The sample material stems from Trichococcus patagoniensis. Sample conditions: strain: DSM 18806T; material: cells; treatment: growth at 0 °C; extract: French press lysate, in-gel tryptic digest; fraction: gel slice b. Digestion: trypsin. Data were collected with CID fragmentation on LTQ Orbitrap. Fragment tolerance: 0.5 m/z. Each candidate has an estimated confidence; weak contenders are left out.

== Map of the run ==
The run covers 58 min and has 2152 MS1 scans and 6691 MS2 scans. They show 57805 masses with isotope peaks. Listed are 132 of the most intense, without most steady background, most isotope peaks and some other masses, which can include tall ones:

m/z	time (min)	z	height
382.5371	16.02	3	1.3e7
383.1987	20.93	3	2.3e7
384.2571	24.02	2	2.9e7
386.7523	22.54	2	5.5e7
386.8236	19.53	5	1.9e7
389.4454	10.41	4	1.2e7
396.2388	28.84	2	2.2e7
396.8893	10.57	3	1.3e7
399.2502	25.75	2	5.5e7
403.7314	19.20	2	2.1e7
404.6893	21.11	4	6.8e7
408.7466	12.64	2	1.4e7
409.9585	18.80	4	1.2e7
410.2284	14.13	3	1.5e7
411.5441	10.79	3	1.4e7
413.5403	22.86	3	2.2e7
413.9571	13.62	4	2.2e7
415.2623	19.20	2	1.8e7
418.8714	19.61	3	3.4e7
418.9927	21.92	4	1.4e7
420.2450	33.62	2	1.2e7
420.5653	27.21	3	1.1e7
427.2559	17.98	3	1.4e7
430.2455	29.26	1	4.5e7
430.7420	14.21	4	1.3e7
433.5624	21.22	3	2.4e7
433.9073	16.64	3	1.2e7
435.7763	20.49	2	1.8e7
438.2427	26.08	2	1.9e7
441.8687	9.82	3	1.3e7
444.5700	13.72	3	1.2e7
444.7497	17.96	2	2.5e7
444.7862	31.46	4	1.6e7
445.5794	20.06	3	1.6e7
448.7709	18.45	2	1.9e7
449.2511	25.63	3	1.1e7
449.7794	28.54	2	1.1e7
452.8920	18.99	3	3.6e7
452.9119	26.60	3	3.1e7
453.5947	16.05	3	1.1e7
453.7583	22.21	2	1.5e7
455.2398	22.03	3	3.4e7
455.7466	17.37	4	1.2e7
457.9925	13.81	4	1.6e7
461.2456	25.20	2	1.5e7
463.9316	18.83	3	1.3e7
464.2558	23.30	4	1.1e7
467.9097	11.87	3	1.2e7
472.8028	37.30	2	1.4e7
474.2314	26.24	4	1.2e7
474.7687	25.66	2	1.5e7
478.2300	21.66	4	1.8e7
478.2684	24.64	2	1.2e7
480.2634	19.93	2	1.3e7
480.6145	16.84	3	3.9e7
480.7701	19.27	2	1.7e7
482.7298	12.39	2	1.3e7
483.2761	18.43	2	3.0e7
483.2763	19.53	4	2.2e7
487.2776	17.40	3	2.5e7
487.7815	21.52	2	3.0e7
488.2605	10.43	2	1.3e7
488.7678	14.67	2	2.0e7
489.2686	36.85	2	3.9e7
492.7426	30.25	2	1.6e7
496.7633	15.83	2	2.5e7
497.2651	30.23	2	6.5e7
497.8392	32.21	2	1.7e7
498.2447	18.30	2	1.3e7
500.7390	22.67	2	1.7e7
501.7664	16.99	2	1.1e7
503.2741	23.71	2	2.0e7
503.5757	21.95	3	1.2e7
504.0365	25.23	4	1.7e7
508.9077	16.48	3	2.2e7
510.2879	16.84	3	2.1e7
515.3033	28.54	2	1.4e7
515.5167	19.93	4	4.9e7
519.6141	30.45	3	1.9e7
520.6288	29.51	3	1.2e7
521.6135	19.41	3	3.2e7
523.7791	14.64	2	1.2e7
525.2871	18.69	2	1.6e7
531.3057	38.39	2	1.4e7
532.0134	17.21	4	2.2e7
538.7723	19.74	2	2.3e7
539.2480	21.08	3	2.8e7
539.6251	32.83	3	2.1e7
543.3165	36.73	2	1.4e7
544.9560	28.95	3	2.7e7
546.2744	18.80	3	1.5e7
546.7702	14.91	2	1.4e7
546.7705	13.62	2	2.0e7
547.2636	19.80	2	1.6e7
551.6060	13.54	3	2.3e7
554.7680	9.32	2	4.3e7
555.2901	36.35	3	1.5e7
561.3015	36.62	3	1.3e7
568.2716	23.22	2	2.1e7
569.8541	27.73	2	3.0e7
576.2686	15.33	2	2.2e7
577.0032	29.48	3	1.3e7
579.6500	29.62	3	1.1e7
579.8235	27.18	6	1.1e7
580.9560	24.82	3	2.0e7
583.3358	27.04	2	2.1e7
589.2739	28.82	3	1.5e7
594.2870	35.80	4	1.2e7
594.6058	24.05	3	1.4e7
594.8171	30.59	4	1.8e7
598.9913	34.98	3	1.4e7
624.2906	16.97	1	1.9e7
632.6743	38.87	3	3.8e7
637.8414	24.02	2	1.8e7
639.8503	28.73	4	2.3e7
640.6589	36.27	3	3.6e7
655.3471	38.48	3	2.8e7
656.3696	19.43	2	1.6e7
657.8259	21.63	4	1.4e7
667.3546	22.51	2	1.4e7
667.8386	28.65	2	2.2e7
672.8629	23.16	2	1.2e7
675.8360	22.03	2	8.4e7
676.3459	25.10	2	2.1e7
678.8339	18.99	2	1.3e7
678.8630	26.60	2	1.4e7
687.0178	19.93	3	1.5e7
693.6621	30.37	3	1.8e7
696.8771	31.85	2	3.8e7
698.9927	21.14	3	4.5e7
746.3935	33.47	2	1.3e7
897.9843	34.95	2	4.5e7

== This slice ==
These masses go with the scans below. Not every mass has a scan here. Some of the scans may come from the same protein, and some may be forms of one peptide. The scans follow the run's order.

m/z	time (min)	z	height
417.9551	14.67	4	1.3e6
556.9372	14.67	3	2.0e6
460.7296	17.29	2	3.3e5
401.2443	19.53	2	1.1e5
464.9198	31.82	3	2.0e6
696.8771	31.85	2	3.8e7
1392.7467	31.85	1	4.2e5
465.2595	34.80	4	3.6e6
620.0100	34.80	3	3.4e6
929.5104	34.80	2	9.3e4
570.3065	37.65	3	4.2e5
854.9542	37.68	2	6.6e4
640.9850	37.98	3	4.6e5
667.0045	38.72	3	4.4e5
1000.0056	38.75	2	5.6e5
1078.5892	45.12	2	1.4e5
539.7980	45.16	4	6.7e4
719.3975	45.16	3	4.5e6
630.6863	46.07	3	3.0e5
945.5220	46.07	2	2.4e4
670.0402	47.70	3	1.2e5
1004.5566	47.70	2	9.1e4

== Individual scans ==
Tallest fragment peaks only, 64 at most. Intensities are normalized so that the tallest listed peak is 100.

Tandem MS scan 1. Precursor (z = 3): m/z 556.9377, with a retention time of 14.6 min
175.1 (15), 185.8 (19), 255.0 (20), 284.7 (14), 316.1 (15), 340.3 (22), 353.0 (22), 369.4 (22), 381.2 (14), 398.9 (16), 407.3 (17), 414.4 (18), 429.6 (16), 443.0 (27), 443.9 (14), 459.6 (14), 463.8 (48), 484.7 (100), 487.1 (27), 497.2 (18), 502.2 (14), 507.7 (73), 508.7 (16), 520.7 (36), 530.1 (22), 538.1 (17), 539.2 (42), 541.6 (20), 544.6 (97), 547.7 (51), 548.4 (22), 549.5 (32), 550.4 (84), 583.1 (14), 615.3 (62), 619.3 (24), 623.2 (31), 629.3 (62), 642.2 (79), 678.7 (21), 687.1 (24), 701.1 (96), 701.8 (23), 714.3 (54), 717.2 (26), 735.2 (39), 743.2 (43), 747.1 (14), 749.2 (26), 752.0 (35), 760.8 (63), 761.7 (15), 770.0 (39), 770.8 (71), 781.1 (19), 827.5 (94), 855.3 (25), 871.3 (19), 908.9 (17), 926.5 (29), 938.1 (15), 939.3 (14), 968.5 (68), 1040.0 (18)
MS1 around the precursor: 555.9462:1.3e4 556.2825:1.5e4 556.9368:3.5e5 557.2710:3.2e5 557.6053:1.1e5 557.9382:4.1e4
Proposed peptide: KAGEPFAPGANPM[Dioxidation]HGR
Confidence: probable
Explained peaks: 175.1 y1, 369.4 y3, 463.8 b10++, 484.7 y9++, 520.7 b11++ or y10++, 629.3 y5, 642.2 y12++, 735.2 y14++, 743.2 y6, 770.8 y15++, 855.3 b9, 871.3 y8, 926.5 b10, 968.5 y9

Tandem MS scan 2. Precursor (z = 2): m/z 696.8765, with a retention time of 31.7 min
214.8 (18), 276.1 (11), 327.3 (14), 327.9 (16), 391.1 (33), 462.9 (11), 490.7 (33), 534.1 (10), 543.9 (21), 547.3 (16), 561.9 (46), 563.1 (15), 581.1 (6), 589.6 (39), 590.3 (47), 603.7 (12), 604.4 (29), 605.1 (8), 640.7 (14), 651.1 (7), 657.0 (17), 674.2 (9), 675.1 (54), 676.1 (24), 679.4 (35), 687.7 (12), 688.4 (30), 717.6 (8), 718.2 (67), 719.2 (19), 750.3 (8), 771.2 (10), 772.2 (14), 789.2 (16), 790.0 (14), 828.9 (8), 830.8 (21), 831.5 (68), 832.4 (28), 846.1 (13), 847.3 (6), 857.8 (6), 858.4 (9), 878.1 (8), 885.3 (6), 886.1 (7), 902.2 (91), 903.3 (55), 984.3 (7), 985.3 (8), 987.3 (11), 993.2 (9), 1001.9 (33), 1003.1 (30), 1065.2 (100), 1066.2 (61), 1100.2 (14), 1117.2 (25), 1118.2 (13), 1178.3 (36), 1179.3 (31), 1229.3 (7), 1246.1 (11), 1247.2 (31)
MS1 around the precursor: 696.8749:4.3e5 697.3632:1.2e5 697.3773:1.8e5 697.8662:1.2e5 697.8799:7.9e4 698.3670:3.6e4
Proposed peptide: TLLYAINGGVDEK
Confidence: confident
Explained peaks: 214.8 b2, 276.1 y2, 327.9 b3, 391.1 y3, 534.1 a5, 543.9 b5-H2O, 547.3 y5, 589.6 y11++, 604.4 y6, 675.1 b6, 676.1 b6 isotope, 687.7 precursor-H2O++, 718.2 y7, 719.2 y7 isotope, 771.2 b7-H2O, 772.2 b7-NH3, 789.2 b7, 831.5 y8, 832.4 y8 isotope, 886.1 b9-NH3, 902.2 y9, 984.3 b10-H2O, 985.3 b10-NH3, 1065.2 y10, 1066.2 y10 isotope, 1178.3 y11, 1179.3 y11 isotope, 1229.3 b12-NH3

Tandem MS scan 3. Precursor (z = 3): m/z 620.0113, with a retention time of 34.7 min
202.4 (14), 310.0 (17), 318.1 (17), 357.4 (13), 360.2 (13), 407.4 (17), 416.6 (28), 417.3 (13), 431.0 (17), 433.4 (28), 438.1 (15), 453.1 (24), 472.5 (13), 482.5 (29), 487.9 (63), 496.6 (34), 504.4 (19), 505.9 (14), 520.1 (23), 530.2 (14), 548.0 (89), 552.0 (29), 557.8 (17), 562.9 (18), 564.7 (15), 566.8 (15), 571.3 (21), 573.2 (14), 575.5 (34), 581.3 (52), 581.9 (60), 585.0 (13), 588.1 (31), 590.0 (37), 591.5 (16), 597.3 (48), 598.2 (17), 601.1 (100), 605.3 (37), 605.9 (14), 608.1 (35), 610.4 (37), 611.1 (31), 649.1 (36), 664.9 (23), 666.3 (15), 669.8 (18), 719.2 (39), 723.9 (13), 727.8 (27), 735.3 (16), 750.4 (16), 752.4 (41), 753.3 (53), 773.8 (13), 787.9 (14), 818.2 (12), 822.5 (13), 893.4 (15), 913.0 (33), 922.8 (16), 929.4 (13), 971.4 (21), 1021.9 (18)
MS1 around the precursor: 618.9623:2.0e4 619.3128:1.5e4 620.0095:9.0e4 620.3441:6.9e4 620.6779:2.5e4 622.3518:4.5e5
Proposed peptide: DTHGALASLSSVAKIPYK
Confidence: confident
Explained peaks: 310.0 y2, 360.2 y6++, 496.6 y9++, 520.1 y4, 548.0 y16+++, 581.9 y17+++, 597.3 y11++, 605.9 b13++, 666.3 b7, 669.8 b14++, 719.2 y6, 735.3 b8-H2O, 753.3 b8 or y15++

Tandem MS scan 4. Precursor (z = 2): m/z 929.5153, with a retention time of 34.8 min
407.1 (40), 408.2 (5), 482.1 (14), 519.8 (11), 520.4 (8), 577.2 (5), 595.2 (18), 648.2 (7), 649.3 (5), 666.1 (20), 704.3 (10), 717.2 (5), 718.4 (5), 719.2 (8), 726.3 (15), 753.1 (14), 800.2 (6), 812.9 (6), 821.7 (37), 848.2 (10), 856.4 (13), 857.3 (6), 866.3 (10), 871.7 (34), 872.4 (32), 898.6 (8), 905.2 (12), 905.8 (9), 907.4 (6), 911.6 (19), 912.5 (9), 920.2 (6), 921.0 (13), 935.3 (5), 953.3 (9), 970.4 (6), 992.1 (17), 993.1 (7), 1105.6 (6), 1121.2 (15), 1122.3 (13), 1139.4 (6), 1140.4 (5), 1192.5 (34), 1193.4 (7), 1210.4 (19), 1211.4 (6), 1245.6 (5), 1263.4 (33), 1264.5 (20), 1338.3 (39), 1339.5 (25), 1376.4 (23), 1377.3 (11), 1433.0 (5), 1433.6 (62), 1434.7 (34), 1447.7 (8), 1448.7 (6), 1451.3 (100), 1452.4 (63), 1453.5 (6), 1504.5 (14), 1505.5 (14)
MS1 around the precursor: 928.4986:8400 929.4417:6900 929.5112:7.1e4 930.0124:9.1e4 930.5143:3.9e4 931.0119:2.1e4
Proposed peptide: DTHGALASLSSVAKIPYK
Confidence: confident
Explained peaks: 407.1 y3, 408.2 y3 isotope, 482.1 b5, 595.2 b6, 648.2 y5, 666.1 b7, 719.2 y6, 726.3 b15++, 753.1 b8, 800.2 y7-H2O, 821.7 y16++, 848.2 b9-H2O, 856.4 b17++, 866.3 b9, 871.7 y17++, 905.2 y8, 920.2 precursor-H2O++, 935.3 b10-H2O, 953.3 b10, 992.1 y9, 993.1 y9 isotope, 1105.6 y10, 1121.2 b12-H2O, 1139.4 b12, 1140.4 b12 isotope, 1192.5 y11, 1193.4 y11 isotope, 1210.4 b13, 1211.4 b13 isotope, 1245.6 y12-H2O, 1263.4 y12, 1264.5 y12 isotope, 1338.3 b14, 1339.5 b14 isotope, 1376.4 y13, 1377.3 y13 isotope, 1433.6 b15-H2O, 1434.7 b15-H2O isotope, 1447.7 y14, 1448.7 y14 isotope, 1451.3 b15, 1452.4 b15 isotope, 1504.5 y15, 1505.5 y15 isotope

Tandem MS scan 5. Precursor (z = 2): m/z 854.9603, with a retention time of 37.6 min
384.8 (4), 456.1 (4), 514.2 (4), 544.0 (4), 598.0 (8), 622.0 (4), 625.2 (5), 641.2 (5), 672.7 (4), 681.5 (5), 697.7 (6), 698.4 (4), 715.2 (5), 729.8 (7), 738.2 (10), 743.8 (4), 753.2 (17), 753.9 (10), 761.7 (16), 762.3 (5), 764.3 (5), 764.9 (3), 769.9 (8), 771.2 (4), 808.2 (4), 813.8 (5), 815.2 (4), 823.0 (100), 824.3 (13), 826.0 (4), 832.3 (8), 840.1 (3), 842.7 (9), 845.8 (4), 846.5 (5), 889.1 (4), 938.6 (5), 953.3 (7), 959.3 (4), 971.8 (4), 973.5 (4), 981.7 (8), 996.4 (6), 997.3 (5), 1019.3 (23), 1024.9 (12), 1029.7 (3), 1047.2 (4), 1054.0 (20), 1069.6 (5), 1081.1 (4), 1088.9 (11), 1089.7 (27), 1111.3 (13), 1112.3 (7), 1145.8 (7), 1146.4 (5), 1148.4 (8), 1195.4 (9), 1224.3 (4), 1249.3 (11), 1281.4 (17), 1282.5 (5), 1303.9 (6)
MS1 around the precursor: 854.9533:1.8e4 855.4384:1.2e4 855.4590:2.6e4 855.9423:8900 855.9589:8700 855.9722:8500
Proposed peptide: ADQIGIDLLKQYM[Oxidation]GK
Confidence: confident
Explained peaks: 598.0 b6, 641.2 y11++, 697.7 y12++, 761.7 y13++, 808.2 b8-H2O, 845.8 precursor-H2O++, 996.4 y8, 997.3 y8 isotope, 1111.3 y9, 1112.3 y9 isotope, 1195.4 b11, 1281.4 y11, 1282.5 y11 isotope

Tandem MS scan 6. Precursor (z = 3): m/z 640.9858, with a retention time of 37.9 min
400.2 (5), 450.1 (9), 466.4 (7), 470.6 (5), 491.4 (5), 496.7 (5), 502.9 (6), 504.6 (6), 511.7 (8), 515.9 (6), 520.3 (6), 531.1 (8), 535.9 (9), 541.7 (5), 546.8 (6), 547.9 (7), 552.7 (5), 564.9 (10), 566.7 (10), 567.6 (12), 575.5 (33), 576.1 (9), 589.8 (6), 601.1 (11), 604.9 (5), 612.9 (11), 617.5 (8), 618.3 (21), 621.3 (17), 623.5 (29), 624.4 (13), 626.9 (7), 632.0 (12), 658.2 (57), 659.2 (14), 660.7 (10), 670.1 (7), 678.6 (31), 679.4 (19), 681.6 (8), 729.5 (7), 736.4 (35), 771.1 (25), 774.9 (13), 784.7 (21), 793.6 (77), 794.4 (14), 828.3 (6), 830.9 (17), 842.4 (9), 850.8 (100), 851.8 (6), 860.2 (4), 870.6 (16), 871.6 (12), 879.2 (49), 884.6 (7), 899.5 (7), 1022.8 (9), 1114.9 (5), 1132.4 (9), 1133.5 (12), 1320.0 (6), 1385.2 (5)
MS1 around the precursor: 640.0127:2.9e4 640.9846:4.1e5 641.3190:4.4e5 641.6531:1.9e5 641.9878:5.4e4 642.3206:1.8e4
Proposed peptide: YGN[Deamidated]NDDRADQIGIDLLK
Confidence: possible
Close rivals: YGNN[Deamidated]DDRADQIGIDLLK, possible
Same sequence; the site is what is uncertain.
Explained peaks (top candidate): 450.1 y8++ or b4, 511.7 b9++, 547.9 b5-NH3, 564.9 b5, 566.7 b10-H2O++, 567.6 y15+++, 575.5 b10++, 601.1 y5, 621.3 y11++, 623.5 b11-NH3++ or b11-H2O++, 632.0 b11++, 658.2 y6, 659.2 y6 isotope, 660.7 b12++, 678.6 y12++, 736.4 y13++, 771.1 y7, 774.9 b14++, 793.6 y14++, 850.8 y15++, 879.2 y16++, 899.5 y8

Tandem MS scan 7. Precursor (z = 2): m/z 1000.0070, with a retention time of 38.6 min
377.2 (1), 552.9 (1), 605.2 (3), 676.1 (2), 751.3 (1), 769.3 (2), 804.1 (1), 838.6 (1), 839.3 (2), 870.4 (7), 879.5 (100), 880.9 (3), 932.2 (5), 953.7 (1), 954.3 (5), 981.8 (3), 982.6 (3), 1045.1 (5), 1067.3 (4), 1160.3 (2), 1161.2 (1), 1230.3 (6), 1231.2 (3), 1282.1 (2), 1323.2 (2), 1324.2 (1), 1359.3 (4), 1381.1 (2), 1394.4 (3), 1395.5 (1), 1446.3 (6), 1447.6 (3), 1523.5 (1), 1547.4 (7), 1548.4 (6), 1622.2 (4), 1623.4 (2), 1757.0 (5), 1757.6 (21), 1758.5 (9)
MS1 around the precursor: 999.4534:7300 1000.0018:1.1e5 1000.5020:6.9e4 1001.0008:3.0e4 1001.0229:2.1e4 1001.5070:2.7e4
Proposed peptide: LQPITSEYLDYAEVTEK
Confidence: confident
Explained peaks: 605.2 y5, 676.1 y6, 769.3 b7, 839.3 y7, 879.5 y15++, 932.2 b8, 954.3 y8, 1045.1 b9, 1067.3 y9, 1160.3 b10, 1161.2 b10 isotope, 1230.3 y10, 1231.2 y10 isotope, 1323.2 b11, 1324.2 b11 isotope, 1359.3 y11, 1394.4 b12, 1395.5 b12 isotope, 1446.3 y12, 1523.5 b13, 1547.4 y13, 1548.4 y13 isotope, 1757.6 y15, 1758.5 y15 isotope

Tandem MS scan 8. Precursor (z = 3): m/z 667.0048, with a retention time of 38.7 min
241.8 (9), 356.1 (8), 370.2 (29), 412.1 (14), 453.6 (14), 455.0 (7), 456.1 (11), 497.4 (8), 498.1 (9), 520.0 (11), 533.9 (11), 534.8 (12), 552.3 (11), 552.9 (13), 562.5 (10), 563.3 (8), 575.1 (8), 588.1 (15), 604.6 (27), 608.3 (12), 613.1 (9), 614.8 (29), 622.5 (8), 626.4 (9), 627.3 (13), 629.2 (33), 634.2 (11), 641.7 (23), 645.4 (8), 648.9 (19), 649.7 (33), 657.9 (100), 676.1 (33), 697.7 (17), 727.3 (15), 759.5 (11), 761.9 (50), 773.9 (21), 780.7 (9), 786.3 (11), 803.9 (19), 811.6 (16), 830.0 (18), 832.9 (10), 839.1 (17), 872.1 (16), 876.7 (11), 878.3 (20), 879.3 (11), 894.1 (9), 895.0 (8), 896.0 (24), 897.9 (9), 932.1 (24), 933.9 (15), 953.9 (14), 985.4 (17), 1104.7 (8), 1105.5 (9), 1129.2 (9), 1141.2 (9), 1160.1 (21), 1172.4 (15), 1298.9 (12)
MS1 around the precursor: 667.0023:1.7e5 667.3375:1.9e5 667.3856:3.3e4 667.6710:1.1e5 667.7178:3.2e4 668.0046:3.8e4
The same neutral mass as scan 7, at another charge and at about the same time. The peaks in common include scan 7's b8, y6 and y7.
Proposed peptide: LQPITSEYLDYAEVTEK
Confidence: probable
Explained peaks: 241.8 b2, 588.1 y5-NH3, 676.1 y6, 697.7 b12++, 761.9 b13++, 811.6 b14++, 839.1 y7, 932.1 b8

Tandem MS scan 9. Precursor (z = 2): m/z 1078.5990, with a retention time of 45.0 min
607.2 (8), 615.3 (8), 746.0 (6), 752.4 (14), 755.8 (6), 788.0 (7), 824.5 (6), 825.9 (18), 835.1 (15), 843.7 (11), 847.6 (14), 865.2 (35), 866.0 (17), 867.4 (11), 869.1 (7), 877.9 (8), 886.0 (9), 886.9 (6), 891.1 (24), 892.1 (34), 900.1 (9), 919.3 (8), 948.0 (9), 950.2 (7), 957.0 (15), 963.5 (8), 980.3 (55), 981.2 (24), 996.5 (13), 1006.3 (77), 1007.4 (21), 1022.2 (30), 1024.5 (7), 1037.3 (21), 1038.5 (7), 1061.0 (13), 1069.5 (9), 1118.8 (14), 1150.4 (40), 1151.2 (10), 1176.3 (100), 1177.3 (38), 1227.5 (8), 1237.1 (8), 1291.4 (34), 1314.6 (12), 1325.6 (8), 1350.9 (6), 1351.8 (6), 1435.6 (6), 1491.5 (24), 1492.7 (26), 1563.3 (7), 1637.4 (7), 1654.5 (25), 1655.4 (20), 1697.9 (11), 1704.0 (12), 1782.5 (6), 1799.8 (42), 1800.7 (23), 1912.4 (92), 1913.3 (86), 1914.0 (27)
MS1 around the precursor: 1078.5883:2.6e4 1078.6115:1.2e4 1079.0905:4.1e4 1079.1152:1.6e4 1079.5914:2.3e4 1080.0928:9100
Proposed peptide: IPYKYSLDGISNTFSIIPK
Confidence: confident
Explained peaks: 746.0 y14++, 843.7 b15++, 865.2 b7, 866.0 b7 isotope, 892.1 y16++, 919.3 y8, 957.0 b17++, 980.3 b8, 981.2 b8 isotope, 1006.3 y9, 1007.4 y9 isotope, 1037.3 b9, 1038.5 b9 isotope, 1069.5 precursor-H2O++, 1150.4 b10, 1151.2 b10 isotope, 1176.3 y11, 1177.3 y11 isotope, 1291.4 y12, 1435.6 b13-NH3, 1491.5 y14, 1492.7 y14 isotope, 1654.5 y15, 1655.4 y15 isotope, 1782.5 b16-NH3, 1799.8 b16, 1800.7 b16 isotope

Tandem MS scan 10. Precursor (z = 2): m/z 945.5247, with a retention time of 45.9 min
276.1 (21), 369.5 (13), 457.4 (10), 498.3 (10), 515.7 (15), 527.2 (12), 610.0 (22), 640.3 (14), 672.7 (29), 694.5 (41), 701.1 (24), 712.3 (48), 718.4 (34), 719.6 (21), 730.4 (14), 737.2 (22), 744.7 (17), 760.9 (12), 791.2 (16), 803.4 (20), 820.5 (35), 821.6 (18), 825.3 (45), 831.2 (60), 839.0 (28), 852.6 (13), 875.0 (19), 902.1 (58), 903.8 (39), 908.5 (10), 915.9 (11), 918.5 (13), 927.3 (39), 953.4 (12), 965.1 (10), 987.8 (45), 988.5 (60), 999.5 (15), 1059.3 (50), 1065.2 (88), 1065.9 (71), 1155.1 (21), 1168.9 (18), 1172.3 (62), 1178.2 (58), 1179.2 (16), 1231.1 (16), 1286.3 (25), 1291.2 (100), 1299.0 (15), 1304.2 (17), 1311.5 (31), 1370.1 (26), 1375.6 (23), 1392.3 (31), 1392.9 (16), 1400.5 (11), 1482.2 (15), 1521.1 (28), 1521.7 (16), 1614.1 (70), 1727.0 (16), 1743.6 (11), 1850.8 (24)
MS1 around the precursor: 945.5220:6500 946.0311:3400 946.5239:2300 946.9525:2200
Compared with scan 2, this peptide measures about 497.30 Da heavier. Shared peaks include scan 2's y2, y8, y9, y10 and y11. Moved by the same mass: scan 2's b2 to 712.3 (b7 here), b3 to 825.3 (b8 here), b6 to 1172.3 (b11 here), b7 to 1286.3 (b12 here).
Proposed peptide: ANLAKTLLYAINGGVDEK
Confidence: confident
Explained peaks: 276.1 y2, 701.1 y7-NH3 or b14++, 712.3 b7, 760.9 y14++, 825.3 b8, 831.2 y8, 852.6 y16++, 902.1 y9, 988.5 b9, 1059.3 b10, 1065.2 y10, 1172.3 b11, 1178.2 y11, 1179.2 y11 isotope, 1286.3 b12, 1291.2 y12, 1392.3 y13, 1400.5 b14, 1743.6 b17

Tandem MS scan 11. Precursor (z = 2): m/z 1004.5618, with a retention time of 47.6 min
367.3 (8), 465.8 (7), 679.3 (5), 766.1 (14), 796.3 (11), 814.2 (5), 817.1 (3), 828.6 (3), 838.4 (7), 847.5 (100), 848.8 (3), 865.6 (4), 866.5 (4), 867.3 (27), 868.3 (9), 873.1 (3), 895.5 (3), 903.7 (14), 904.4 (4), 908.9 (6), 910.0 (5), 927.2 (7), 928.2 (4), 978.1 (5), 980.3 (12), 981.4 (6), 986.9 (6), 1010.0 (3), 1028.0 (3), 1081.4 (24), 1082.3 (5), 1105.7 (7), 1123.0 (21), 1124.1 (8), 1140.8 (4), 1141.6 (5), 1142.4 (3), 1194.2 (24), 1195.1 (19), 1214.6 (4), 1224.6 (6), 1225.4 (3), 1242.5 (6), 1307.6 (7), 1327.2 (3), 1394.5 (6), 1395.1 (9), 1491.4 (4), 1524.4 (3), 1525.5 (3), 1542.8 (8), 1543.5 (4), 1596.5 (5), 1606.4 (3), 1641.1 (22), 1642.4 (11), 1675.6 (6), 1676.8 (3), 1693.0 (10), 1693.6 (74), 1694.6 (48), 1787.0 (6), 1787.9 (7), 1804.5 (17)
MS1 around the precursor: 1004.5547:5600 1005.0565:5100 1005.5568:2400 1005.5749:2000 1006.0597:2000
Proposed peptide: NSIPTTSILTITSNVVYGK
Confidence: confident
Explained peaks: 679.3 y6, 766.1 y7, 796.3 b8-H2O, 814.2 b8, 847.5 y16++, 867.3 y8, 868.3 y8 isotope, 903.7 y17++, 927.2 b9, 928.2 b9 isotope, 980.3 y9, 981.4 y9 isotope, 1081.4 y10, 1082.3 y10 isotope, 1141.6 b11, 1142.4 b11 isotope, 1194.2 y11, 1195.1 y11 isotope, 1224.6 b12-H2O, 1242.5 b12, 1307.6 y12, 1542.8 b15, 1675.6 y16-H2O, 1693.6 y16, 1694.6 y16 isotope, 1787.0 b17-H2O, 1787.9 b17-NH3

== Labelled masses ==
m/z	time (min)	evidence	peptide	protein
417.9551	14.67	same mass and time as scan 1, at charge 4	KAGEPFAPGANPM[Dioxidation]HGR	Formate acetyltransferase (A0A2T5IKY9)
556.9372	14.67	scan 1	KAGEPFAPGANPM[Dioxidation]HGR	Formate acetyltransferase (A0A2T5IKY9)
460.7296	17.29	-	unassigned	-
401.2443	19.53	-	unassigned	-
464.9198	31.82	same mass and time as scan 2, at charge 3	TLLYAINGGVDEK	Formate acetyltransferase (A0A2T5IKY9)
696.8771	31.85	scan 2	TLLYAINGGVDEK	Formate acetyltransferase (A0A2T5IKY9)
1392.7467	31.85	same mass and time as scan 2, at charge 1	TLLYAINGGVDEK	Formate acetyltransferase (A0A2T5IKY9)
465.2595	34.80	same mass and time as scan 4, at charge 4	DTHGALASLSSVAKIPYK	Formate acetyltransferase (A0A2T5IKY9)
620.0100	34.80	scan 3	DTHGALASLSSVAKIPYK	Formate acetyltransferase (A0A2T5IKY9)
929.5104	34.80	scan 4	DTHGALASLSSVAKIPYK	Formate acetyltransferase (A0A2T5IKY9)
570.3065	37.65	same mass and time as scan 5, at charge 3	ADQIGIDLLKQYM[Oxidation]GK	Formate acetyltransferase (A0A2T5IKY9)
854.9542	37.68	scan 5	ADQIGIDLLKQYM[Oxidation]GK	Formate acetyltransferase (A0A2T5IKY9)
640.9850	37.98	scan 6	YGN[Deamidated]NDDRADQIGIDLLK (site uncertain)	Formate acetyltransferase (A0A2T5IKY9)
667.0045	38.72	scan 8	LQPITSEYLDYAEVTEK	Formate acetyltransferase (A0A2T5IKY9)
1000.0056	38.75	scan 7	LQPITSEYLDYAEVTEK	Formate acetyltransferase (A0A2T5IKY9)
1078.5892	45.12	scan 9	IPYKYSLDGISNTFSIIPK	Formate acetyltransferase (A0A2T5IKY9)
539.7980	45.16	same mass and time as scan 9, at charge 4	IPYKYSLDGISNTFSIIPK	Formate acetyltransferase (A0A2T5IKY9)
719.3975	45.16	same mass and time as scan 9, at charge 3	IPYKYSLDGISNTFSIIPK	Formate acetyltransferase (A0A2T5IKY9)
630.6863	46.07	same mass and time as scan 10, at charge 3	ANLAKTLLYAINGGVDEK	Formate acetyltransferase (A0A2T5IKY9)
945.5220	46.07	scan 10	ANLAKTLLYAINGGVDEK	Formate acetyltransferase (A0A2T5IKY9)
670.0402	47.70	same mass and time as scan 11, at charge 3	NSIPTTSILTITSNVVYGK	Formate acetyltransferase (A0A2T5IKY9)
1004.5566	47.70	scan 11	NSIPTTSILTITSNVVYGK	Formate acetyltransferase (A0A2T5IKY9)

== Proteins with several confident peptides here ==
- Scans 1, 2, 3, 4, 5, 6, 7, 8, 9, 10 and 11: 9 peptides of Formate acetyltransferase (C8U37_10827, A0A2T5IKY9). These scans cover residues 424-441, 450-466, 554-575, 584-602 and 612-660 of its 742 residues.